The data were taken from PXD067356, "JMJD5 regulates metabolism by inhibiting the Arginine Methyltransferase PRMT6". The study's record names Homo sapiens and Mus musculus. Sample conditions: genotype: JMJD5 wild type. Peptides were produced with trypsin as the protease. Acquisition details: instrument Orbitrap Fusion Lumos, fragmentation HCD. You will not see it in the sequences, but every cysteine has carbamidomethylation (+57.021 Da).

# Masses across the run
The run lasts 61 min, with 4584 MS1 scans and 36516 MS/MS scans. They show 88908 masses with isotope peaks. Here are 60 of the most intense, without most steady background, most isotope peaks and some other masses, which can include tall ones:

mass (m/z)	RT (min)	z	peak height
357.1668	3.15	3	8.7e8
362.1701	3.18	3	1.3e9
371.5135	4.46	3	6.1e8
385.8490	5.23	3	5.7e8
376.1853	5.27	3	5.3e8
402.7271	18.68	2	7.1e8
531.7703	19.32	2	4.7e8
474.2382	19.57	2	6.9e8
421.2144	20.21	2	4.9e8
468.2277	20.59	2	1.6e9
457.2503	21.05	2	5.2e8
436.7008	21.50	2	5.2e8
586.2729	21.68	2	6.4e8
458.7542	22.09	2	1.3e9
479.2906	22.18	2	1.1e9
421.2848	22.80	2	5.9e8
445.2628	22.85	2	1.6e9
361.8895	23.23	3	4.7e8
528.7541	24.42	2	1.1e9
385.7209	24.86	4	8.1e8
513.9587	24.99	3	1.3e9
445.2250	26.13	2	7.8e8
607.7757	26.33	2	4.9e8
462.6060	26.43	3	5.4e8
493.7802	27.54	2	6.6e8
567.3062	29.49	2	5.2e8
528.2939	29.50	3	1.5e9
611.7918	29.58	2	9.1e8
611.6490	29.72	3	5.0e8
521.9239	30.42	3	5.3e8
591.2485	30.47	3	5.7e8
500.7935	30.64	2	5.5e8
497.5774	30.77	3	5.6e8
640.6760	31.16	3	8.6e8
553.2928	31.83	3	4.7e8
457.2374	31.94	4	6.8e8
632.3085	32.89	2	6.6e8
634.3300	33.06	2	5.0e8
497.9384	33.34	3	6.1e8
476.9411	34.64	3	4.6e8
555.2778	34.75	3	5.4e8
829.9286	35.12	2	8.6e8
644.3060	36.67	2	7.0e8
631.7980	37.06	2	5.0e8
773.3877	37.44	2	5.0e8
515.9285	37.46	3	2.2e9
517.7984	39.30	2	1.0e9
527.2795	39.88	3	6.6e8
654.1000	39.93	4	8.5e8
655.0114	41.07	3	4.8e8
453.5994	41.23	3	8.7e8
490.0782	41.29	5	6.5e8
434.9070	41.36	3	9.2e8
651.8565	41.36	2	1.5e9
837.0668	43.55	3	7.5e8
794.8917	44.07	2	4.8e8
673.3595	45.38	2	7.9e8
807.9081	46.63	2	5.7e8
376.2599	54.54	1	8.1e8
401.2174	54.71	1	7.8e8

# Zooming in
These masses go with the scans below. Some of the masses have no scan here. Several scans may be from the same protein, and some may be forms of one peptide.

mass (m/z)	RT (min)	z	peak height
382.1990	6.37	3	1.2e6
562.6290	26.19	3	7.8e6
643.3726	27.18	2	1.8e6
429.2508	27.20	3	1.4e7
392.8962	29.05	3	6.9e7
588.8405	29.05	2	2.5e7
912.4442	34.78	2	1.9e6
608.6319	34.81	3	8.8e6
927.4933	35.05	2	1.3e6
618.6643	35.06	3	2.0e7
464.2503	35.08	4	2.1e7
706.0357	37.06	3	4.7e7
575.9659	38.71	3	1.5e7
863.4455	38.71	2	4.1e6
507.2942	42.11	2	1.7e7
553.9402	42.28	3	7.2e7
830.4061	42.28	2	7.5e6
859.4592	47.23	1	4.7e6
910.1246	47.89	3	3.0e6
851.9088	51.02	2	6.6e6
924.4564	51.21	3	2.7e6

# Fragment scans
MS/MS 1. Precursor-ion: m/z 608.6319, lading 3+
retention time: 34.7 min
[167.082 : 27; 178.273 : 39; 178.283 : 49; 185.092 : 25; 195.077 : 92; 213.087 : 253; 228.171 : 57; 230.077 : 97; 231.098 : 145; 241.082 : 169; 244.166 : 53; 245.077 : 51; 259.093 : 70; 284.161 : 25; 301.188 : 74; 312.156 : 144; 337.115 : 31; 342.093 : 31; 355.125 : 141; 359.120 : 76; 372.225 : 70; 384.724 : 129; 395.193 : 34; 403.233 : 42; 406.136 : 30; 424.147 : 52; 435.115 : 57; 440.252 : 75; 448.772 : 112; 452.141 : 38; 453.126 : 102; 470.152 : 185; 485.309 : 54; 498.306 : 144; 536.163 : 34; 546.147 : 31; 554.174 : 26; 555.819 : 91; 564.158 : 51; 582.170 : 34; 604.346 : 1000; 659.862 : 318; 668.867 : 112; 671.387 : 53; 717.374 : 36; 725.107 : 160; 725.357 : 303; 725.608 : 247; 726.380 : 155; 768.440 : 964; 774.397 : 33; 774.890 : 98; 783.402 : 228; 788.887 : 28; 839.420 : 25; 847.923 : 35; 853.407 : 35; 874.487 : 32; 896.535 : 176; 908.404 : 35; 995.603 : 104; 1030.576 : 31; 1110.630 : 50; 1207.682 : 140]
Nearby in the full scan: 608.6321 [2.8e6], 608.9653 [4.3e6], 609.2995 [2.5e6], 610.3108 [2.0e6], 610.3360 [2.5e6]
Peaks accounted for:
y11++	604.35
y7	768.44
y12-H2O++	659.86
PD internal	213.09
y14++	783.40
b4-H2O	470.15
y8	896.54
b2-H2O	241.08
y13++	726.38
a2	231.10
PDV internal	312.16
y9++	498.31
b3-H2O	355.13
y11	1207.68
y7++	384.72
y8++	448.77
y12++	668.87
y9	995.60
y14-NH3++	774.89
ND internal	230.08
y10++	555.82
END internal	359.12
PDVK internal	440.25
y3	301.19
y4	372.23
b2	259.09
VK internal	228.17
y5	485.31
y2	244.17
y6	671.39
DE internal	245.08
y10	1110.63
y13-H2O++	717.37
y15++	847.92
y14-H2O++	774.40
y3-NH3	284.16
PD-CO internal	185.09
Call: EENDEPDVKPWLAGPK [near certain, 99%]
Source protein: DNA-directed RNA polymerase III subunit RPC4 (POLR3D, P05423)

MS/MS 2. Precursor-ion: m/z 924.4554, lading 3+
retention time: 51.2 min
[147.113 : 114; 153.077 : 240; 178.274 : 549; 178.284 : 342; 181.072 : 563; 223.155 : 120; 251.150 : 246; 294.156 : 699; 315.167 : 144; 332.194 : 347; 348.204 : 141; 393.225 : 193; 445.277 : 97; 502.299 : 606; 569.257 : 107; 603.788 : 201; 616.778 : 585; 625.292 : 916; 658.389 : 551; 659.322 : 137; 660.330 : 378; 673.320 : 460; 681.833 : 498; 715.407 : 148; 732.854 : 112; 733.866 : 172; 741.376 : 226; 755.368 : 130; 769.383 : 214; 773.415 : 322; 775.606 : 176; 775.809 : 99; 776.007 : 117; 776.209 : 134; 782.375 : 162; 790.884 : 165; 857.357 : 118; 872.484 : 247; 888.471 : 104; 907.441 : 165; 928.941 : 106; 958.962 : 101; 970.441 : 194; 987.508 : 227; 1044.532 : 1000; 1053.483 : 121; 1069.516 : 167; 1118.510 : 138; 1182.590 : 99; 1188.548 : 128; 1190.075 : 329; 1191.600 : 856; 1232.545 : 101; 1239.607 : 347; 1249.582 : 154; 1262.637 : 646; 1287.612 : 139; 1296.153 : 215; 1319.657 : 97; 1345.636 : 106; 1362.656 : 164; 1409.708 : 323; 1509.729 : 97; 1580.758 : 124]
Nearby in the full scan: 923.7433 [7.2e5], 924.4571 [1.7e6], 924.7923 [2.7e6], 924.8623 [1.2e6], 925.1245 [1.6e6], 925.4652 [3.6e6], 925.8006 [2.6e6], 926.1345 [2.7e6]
Peaks accounted for:
y11	1044.53
b11++	625.29
y12	1191.60
b2	294.16
y13	1262.64
y5	502.30
b11-NH3++	616.78
b1	181.07
y7	658.39
b12++	681.83
b12-NH3++	673.32
y24++	1239.61
y3	332.19
y23++	1190.08
y14	1409.71
y8	773.42
y9	872.48
a1	153.08
y10	987.51
y25++	1296.15
b3	393.23
b14++	790.88
b8	907.44
b12	1362.66
b14-NH3++	782.38
b11	1249.58
y3-NH3	315.17
b10-NH3	1118.51
b13++	755.37
b14	1580.76
y1	147.11
b12-NH3	1345.64
b11-NH3	1232.55
b13	1509.73
y4	445.28
Call: [Carbamyl]-HLVGGERDPMNLFAFGDVDGVGINAK [likely, 80%]
Source protein: NHL repeat-containing protein 2 (NHLRC2, Q8NBF2), if the peptide is right

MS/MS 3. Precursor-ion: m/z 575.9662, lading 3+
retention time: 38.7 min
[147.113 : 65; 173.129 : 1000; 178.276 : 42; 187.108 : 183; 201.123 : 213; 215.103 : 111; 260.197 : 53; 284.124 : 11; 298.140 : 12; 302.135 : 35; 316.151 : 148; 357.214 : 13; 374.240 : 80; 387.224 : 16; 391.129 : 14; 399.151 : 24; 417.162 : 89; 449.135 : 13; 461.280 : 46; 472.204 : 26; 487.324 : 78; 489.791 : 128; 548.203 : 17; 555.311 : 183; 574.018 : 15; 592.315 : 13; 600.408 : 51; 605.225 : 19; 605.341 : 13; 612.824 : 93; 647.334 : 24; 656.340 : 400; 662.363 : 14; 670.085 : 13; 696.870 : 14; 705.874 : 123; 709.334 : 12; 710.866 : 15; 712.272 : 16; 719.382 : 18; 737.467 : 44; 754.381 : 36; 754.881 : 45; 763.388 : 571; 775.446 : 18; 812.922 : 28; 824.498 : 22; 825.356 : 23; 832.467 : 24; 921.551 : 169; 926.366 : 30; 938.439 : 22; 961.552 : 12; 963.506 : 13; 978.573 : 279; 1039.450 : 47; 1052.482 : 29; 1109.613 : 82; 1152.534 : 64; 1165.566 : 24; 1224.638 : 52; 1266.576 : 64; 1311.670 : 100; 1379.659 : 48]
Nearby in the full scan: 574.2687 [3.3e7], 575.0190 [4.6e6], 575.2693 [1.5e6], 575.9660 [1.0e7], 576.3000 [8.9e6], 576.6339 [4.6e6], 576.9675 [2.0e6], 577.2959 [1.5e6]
Peaks accounted for:
a2	173.13
y14++	763.39
y12++	656.34
y9	978.57
b2	201.12
VS internal	187.11
y10++	555.31
y8	921.55
b3	316.15
y9++	489.79
y13++	705.87
VD internal	215.10
y12	1311.67
y11++	612.82
DVSD internal	417.16
y10	1109.61
y3	374.24
y4	487.32
y1	147.11
y2	260.20
y11	1224.64
y5	600.41
y8++	461.28
y14-NH3++	754.88
y6	737.47
y14-H2O++	754.38
DVS internal	302.14
y15++	812.92
y12-H2O++	647.33
y7	824.50
SDMG internal	391.13
y13-H2O++	696.87
PSHIIN internal	662.36
y3-NH3	357.21
y9-NH3	961.55
b3-H2O	298.14
DVS-H2O internal	284.12
Call: TVDVSDMGPSHIINIK [near certain, 99%]
Source protein: DNA-directed RNA polymerase III subunit RPC4 (POLR3D, P05423)

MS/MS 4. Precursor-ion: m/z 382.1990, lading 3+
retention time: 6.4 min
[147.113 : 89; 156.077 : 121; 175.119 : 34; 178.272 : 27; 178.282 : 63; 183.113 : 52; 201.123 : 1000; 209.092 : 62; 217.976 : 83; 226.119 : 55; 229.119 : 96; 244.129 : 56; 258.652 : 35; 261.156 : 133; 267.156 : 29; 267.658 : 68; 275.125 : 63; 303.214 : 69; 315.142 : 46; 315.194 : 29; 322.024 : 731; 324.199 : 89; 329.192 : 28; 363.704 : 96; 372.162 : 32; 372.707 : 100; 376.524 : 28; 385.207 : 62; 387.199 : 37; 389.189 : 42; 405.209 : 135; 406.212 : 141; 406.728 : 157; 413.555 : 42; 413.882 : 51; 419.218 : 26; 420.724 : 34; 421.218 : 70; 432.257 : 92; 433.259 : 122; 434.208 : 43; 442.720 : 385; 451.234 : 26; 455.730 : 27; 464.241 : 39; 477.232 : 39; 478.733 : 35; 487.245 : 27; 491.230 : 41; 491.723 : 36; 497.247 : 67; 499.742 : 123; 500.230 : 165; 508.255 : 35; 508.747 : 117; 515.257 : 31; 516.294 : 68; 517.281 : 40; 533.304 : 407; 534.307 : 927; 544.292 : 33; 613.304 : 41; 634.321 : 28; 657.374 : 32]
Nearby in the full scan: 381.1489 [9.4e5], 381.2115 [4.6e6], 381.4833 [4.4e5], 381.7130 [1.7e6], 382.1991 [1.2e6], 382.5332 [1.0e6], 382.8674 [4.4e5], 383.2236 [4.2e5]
Peaks accounted for:
b7++	442.72
y2	261.16
b8++	499.74
y1	147.11
b6++	385.21
y2-NH3	244.13
b2	315.14
b7-NH3++	434.21
b8-NH3++	491.23
b5	613.30
b3	372.16
y4-NH3	515.26
precursor-NH3+++	376.52
Call: [Carbamyl]-DRGQIRDNK [likely, 75%]
Source protein: NHL repeat-containing protein 2 (NHLRC2, Q8NBF2), if the peptide is right

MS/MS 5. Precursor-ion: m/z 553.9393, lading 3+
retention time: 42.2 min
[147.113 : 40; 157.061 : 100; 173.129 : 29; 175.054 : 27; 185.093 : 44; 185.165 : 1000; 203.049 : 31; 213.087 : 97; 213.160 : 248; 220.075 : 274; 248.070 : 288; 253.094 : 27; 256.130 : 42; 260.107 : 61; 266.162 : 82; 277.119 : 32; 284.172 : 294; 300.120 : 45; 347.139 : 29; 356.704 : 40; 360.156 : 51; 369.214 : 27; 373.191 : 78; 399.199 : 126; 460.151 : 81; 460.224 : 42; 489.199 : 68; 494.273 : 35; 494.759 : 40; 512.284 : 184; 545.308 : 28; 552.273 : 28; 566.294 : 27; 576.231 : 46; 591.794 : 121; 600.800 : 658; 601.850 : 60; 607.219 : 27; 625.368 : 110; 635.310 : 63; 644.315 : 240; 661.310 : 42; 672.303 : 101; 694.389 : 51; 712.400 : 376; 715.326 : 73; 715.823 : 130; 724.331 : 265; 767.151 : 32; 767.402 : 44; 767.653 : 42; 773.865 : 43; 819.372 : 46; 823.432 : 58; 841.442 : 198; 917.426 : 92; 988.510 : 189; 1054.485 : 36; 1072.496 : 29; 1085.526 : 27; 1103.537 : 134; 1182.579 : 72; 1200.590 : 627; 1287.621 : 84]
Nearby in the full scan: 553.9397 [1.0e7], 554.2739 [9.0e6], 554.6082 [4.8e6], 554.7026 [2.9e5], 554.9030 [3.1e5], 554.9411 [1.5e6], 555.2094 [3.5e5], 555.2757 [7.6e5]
Peaks accounted for:
a2	185.17
y10++	600.80
y10	1200.59
y6	712.40
y2	284.17
CS internal	248.07
CS-CO internal	220.08
y12++	724.33
b2	213.16
y11++	644.32
y7	841.44
y8	988.51
y4	512.28
y9	1103.54
y12-NH3++	715.82
y3	399.20
y10-H2O++	591.79
y5	625.37
b6	672.30
PD internal	213.09
y11	1287.62
y2-H2O	266.16
CSPD internal	460.15
b3	373.19
y12-H2O++	715.33
y10-H2O	1182.58
PDFE internal	489.20
y11-H2O++	635.31
VC internal	260.11
y7-H2O	823.43
y6-H2O	694.39
PDF internal	360.16
PDFES internal	576.23
b7	819.37
SPD internal	300.12
SP internal	185.09
y13++	773.87
b4	460.22
y1	147.11
y8++	494.76
y6++	356.70
y4-H2O	494.27
FE internal	277.12
VCS internal	347.14
y9++	552.27
y9-H2O	1085.53
DH internal	253.09
Call: LVCSPDFESLLDHK [near certain, 99%]
Source protein: DNA-directed RNA polymerase III subunit RPC4 (POLR3D, P05423)

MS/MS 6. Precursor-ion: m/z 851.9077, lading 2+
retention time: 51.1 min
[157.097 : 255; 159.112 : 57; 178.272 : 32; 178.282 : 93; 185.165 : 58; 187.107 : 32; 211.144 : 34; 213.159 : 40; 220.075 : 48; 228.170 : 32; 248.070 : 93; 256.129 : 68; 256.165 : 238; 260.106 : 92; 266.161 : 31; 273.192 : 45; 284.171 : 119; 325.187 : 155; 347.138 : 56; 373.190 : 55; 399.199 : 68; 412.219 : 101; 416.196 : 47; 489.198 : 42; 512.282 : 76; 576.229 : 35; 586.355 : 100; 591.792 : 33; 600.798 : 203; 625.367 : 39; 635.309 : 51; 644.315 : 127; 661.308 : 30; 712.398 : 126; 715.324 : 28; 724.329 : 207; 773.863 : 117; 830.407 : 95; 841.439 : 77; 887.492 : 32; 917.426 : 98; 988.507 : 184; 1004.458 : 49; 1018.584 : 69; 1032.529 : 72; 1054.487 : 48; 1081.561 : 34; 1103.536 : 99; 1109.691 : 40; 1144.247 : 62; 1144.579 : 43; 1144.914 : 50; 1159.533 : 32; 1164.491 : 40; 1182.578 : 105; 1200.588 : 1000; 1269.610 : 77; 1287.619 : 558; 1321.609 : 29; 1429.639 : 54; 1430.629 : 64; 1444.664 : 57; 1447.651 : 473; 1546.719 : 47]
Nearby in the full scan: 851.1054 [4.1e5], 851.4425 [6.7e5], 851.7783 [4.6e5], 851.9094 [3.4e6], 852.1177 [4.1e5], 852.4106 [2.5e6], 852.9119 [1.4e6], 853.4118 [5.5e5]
Against scan 5, this peptide measures about 43.00 Da heavier. Recurring here: that scan's y8, y9, y10, y10++, y11, y11++, y12++ and y13++. Moved by the same mass: that scan's b2 to 256.17, b3 to 416.20.
Peaks accounted for:
y10	1200.59
y11	1287.62
y12	1447.65
b1	157.10
b2	256.17
y12++	724.33
y10++	600.80
y8	988.51
y11++	644.32
y6	712.40
y2	284.17
y13++	773.86
y10-H2O	1182.58
y7-H2O++	412.22
y9	1103.54
CS internal	248.07
VC internal	260.11
y7	841.44
y11-H2O	1269.61
y4	512.28
y3	399.20
y12-NH3	1430.63
VCS internal	347.14
y12-H2O	1429.64
y11-H2O++	635.31
CS-CO internal	220.08
b3	416.20
y13	1546.72
PDFE internal	489.20
y5	625.37
PDFES internal	576.23
y10-H2O++	591.79
a2	228.17
y2-H2O	266.16
y12-H2O++	715.32
Call: [Carbamyl]-LVCSPDFESLLDHK [likely, 75%]
Source protein: DNA-directed RNA polymerase III subunit RPC4 (POLR3D, P05423), if the peptide is right

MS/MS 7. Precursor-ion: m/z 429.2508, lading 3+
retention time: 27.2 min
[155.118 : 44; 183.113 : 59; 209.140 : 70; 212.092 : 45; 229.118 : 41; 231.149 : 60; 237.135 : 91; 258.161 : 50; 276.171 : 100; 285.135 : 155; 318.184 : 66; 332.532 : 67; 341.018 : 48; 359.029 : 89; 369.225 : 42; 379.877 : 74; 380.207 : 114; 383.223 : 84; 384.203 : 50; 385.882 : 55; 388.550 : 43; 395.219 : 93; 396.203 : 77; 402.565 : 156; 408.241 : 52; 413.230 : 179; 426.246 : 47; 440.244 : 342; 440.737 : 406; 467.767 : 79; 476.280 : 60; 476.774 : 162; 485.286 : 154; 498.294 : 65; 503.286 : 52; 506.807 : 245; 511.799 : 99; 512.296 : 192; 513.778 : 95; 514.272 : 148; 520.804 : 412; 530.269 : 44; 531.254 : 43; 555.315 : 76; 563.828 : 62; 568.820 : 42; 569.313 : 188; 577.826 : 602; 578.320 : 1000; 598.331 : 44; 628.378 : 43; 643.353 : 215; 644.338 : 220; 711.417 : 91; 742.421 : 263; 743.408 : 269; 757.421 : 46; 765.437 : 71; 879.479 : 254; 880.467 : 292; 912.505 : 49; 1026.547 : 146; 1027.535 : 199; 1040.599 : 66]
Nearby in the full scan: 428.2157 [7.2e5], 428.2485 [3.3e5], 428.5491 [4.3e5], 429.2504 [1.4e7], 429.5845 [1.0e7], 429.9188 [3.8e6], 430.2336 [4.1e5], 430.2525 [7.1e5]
Peaks accounted for:
b10++	577.83
b9++	520.80
y6-NH3	644.34
y6-H2O	643.35
b4	512.30
b10-NH3++	569.31
b3	413.23
b8-NH3++	476.77
b8++	485.29
b2	276.17
b9-H2O++	511.80
b3-H2O	395.22
b3-NH3	396.20
b9	1040.60
b8-H2O++	476.28
b2-H2O	258.16
FHV internal	384.20
y7-NH3	757.42
b10-H2O++	568.82
y2-NH3	229.12
Call: KFHVLRTSANL [near certain, 99%]
Source protein: M-phase phosphoprotein 9 (MPHOSPH9, Q99550)

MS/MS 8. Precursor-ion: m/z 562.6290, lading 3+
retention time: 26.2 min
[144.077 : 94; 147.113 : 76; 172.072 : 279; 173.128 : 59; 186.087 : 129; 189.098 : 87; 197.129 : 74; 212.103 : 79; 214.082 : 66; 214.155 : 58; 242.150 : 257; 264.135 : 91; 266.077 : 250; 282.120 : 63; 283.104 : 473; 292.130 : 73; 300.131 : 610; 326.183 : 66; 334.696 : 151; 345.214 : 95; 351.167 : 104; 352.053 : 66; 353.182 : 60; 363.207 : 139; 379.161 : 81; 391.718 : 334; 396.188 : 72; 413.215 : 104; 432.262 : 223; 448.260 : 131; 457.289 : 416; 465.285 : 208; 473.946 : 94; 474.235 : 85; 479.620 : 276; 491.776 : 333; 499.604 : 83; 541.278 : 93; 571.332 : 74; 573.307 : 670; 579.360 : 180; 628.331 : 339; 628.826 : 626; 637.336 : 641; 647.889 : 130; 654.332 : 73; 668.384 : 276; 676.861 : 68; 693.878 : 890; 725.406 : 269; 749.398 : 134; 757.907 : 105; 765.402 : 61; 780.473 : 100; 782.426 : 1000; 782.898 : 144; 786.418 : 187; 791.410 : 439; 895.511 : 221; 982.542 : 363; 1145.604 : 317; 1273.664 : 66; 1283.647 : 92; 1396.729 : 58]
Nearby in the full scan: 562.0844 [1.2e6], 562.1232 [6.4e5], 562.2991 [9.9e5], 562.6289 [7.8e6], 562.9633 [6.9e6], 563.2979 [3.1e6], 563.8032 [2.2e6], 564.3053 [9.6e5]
Peaks accounted for:
y8	782.43
y13++	693.88
y11++	573.31
y12++	637.34
y12-NH3++	628.83
b3	300.13
b3-NH3	283.10
y4	457.29
y10	982.54
y12-H2O++	628.33
y8++	391.72
y10++	491.78
y11	1145.60
b2	172.07
y6	668.38
y7	725.41
QI internal	242.15
y9	895.51
y15++	786.42
y6++	334.70
y7++	363.21
y14-NH3++	749.40
y9++	448.26
GQ internal	186.09
y14++	757.91
b4	413.22
a2	144.08
b5	541.28
QY-CO internal	264.14
QYS internal	379.16
PN internal	212.10
y1	147.11
y5	571.33
QY internal	292.13
b4-NH3	396.19
y6-NH3++	326.18
y12	1273.66
b3-H2O	282.12
y8-NH3	765.40
QI-CO internal	214.16
Call: NGQIQYSIGGPNPGRK [near certain, 99%]
Source protein: NHL repeat-containing protein 2 (NHLRC2, Q8NBF2)

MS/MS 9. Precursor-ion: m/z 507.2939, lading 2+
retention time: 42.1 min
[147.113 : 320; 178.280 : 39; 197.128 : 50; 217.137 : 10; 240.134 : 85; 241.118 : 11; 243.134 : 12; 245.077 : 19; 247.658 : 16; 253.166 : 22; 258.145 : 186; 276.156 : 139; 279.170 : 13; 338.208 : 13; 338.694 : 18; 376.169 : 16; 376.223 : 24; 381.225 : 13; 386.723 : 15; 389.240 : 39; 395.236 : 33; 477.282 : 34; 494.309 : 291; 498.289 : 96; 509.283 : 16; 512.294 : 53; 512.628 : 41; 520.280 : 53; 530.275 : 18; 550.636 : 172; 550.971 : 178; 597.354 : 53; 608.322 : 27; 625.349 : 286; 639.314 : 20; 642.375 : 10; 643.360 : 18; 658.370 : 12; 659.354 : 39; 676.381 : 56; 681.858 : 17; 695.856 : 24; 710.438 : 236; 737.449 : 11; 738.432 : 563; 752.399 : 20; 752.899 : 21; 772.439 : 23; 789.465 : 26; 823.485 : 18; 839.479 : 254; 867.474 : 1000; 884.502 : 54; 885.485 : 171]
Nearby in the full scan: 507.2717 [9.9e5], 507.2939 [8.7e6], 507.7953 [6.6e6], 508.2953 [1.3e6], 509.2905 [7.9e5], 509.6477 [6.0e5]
Peaks accounted for:
b7	867.47
b6	738.43
y1	147.11
b4	494.31
b5	625.35
a7	839.48
a6	710.44
y2-H2O	258.15
y2	276.16
precursor-H2O++	498.29
y5	676.38
a5	597.35
y4	520.28
a2	197.13
y5-NH3	659.35
y3	389.24
b4-NH3	477.28
y6++	395.24
b5-NH3	608.32
y6	789.47
y6-NH3	772.44
y5++	338.69
RMLE internal	530.28
b4++	247.66
y6-NH3++	386.72
b3	338.21
y5-H2O	658.37
LE internal	243.13
Call: [Gln->pyro-Glu]-QILRMLEK [near certain, 99%]
Source protein: DNA-directed RNA polymerase III subunit RPC4 (POLR3D, P05423)

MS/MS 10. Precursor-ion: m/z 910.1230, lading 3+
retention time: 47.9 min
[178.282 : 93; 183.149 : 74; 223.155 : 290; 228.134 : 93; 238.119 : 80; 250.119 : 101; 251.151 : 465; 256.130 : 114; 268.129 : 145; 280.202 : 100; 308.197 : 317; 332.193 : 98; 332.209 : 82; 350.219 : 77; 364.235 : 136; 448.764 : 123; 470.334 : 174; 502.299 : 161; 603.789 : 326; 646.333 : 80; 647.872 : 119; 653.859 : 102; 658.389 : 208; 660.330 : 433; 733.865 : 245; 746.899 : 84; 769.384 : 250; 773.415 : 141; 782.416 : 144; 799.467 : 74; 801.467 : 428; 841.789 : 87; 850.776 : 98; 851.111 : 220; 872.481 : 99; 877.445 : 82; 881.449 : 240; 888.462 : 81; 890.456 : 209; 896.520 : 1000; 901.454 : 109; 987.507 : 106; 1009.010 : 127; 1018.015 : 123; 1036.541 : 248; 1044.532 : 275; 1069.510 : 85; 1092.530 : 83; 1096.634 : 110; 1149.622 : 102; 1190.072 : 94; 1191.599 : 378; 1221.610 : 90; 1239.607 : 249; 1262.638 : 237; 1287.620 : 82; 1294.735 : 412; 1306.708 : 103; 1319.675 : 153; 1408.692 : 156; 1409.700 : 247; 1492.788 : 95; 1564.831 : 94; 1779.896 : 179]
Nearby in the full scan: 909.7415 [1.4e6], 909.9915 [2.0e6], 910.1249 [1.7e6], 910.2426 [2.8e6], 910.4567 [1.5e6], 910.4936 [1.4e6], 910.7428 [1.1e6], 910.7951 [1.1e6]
Peaks accounted for:
b2	251.15
b12++	660.33
y12	1191.60
b11++	603.79
a2	223.16
y11	1044.53
b14++	769.38
y24++	1239.61
y14	1409.70
b13++	733.87
y13	1262.64
y7	658.39
y5	502.30
y8	773.42
y10	987.51
y9	872.48
y3	332.19
y23++	1190.07
NL internal	228.13
b10	1092.53
b3-H2O	332.21
b3	350.22
Call: HLVGGERDPMNLFAFGDVDGVGINAK [near certain, 99%]
Source protein: NHL repeat-containing protein 2 (NHLRC2, Q8NBF2)
Probable second peptide in the scan: LIHTLDDRTQLWASEPGTPPLPTSLPSQNPILK/4 at m/z 909.74, with b3 364.24, y4 470.33, y7 799.47, y8 896.52, y10 1096.63, y12 1294.74, b11 1306.71, b12 1492.79, b15 1779.90

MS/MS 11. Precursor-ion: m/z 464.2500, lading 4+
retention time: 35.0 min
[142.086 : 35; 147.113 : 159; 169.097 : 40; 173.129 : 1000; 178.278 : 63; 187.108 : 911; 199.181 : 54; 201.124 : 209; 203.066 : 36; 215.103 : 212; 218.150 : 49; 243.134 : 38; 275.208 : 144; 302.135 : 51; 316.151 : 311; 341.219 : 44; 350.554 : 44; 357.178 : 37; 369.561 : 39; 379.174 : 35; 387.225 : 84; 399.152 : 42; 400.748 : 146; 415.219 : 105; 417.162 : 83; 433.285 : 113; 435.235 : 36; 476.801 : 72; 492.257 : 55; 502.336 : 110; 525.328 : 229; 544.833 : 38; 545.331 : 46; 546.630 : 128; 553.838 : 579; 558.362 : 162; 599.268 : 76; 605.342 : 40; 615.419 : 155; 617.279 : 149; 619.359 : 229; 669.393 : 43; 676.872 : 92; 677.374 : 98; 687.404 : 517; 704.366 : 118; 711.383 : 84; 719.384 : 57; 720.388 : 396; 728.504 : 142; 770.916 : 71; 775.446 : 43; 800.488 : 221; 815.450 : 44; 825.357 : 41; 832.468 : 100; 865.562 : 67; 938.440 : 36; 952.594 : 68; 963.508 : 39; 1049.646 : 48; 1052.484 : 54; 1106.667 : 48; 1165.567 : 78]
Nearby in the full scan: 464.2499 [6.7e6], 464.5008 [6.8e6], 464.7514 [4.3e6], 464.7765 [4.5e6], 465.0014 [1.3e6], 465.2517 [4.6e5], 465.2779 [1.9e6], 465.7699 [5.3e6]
Compared with scan 3, the neutral mass is about 128.09 Da heavier. The peaks in common include that scan's b2, b3 and y1. Moved by the same mass: scan 3's y3 to 502.34 (y4 here), y4 to 615.42 (y5 here), y5 to 728.50 (y6 here), y6 to 865.56 (y7 here), y7 to 952.59 (y8 here).
Peaks accounted for:
a2	173.13
VS internal	187.11
y10++	553.84
y13++	720.39
b3	316.15
y9++	525.33
y11++	619.36
VD internal	215.10
b2	201.12
y1	147.11
y5	615.42
b6	617.28
y2	275.21
y6	728.50
y7++	433.29
y4	502.34
b4	415.22
y12++ 13C	677.37
y12++	676.87
a4	387.23
y13-H2O++	711.38
DVSD internal	417.16
b6-H2O	599.27
y8++	476.80
y8	952.59
y7	865.56
DVS internal	302.14
y9	1049.65
y10	1106.67
y10-H2O++ 13C	545.33
IIN internal	341.22
y9+++	350.55
VS-H2O internal	169.10
y10+++	369.56
y10-H2O++	544.83
PSHI internal	435.24
SD internal	203.07
GPSH internal	379.17
Call: TVDVSDMGPSHIINIKK [near certain, 99%]
Source protein: DNA-directed RNA polymerase III subunit RPC4 (POLR3D, P05423)

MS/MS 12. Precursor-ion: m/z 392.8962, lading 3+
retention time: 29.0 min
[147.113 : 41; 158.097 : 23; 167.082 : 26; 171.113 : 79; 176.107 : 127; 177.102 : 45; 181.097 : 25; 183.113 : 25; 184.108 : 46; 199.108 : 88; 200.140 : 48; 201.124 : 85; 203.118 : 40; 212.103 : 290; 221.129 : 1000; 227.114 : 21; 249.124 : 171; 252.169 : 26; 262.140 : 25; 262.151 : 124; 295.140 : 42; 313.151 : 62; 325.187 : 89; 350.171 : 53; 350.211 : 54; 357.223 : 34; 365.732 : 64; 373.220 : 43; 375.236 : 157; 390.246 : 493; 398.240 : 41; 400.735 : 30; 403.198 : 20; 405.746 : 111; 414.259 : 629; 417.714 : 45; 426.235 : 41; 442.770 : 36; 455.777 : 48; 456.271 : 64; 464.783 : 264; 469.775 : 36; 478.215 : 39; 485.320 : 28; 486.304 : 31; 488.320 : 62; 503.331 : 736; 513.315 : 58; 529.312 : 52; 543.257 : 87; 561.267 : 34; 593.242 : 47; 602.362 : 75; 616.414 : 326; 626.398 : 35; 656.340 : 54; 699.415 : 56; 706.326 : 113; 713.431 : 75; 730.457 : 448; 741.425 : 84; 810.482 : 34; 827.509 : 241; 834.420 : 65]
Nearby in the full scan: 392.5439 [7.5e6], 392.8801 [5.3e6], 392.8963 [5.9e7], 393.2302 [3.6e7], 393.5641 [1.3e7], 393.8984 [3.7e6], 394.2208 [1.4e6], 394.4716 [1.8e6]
Peaks accounted for:
a2	221.13
y4	503.33
y7++	414.26
y3	390.25
y6	730.46
y5	616.41
PN internal	212.10
y8++	464.78
y7	827.51
b2	249.12
y7-NH3++	405.75
PNI internal	325.19
TP internal	199.11
b5-H2O	543.26
IS internal	201.12
TP-CO internal	171.11
y6-NH3	713.43
y6++	365.73
y8-NH3++	456.27
TPN internal	313.15
b6-H2O	656.34
b3	350.17
y9-H2O++	529.31
y8-H2O++	455.78
PN-CO internal	184.11
y3-NH3	373.22
TPN-H2O internal	295.14
TPNI internal	426.24
y1	147.11
b5	561.27
y6-NH3++	357.22
y7-NH3	810.48
y4-NH3	486.30
y4-H2O	485.32
y4++	252.17
IS-H2O internal	183.11
TP-H2O internal	181.10
Call: TFTPNIISRK [near certain, 99%]
Source protein: DNA-directed RNA polymerase III subunit RPC4 (POLR3D, P05423)

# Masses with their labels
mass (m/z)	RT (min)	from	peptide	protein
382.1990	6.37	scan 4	[Carbamyl]-DRGQIRDNK (uncertain)	NHLRC2, if the peptide is right
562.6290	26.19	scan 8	NGQIQYSIGGPNPGRK	NHLRC2
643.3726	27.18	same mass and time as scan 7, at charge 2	KFHVLRTSANL	MPHOSPH9
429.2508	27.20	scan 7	KFHVLRTSANL	MPHOSPH9
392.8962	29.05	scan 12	TFTPNIISRK	POLR3D
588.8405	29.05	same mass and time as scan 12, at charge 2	TFTPNIISRK	POLR3D
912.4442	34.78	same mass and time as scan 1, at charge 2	EENDEPDVKPWLAGPK	POLR3D
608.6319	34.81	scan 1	EENDEPDVKPWLAGPK	POLR3D
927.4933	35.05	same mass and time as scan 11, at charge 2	TVDVSDMGPSHIINIKK	POLR3D
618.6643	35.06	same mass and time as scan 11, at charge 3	TVDVSDMGPSHIINIKK	POLR3D
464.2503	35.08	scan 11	TVDVSDMGPSHIINIKK	POLR3D
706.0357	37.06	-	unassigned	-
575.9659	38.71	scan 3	TVDVSDMGPSHIINIK	POLR3D
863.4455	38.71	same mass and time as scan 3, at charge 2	TVDVSDMGPSHIINIK	POLR3D
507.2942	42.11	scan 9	[Gln->pyro-Glu]-QILRMLEK	POLR3D
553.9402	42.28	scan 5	LVCSPDFESLLDHK	POLR3D
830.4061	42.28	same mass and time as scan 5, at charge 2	LVCSPDFESLLDHK	POLR3D
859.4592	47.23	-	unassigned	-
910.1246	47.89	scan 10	HLVGGERDPMNLFAFGDVDGVGINAK	NHLRC2
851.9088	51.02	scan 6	[Carbamyl]-LVCSPDFESLLDHK (uncertain)	POLR3D, if the peptide is right
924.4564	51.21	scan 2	[Carbamyl]-HLVGGERDPMNLFAFGDVDGVGINAK (uncertain)	NHLRC2, if the peptide is right

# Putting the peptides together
- Scans 1, 3, 5, 9, 11 and 12: 6 peptides of DNA-directed RNA polymerase III subunit RPC4 (POLR3D, P05423). These scans cover residues 57-66, 126-142, 153-160, 191-206 and 383-396 of its 398 residues. Scan 6 may belong here too.
- Scans 8 and 10: 2 peptides of NHL repeat-containing protein 2 (NHLRC2, Q8NBF2). These scans cover residues 254-269 and 448-473 of its 726 residues. Scans 2 and 4 may belong here too.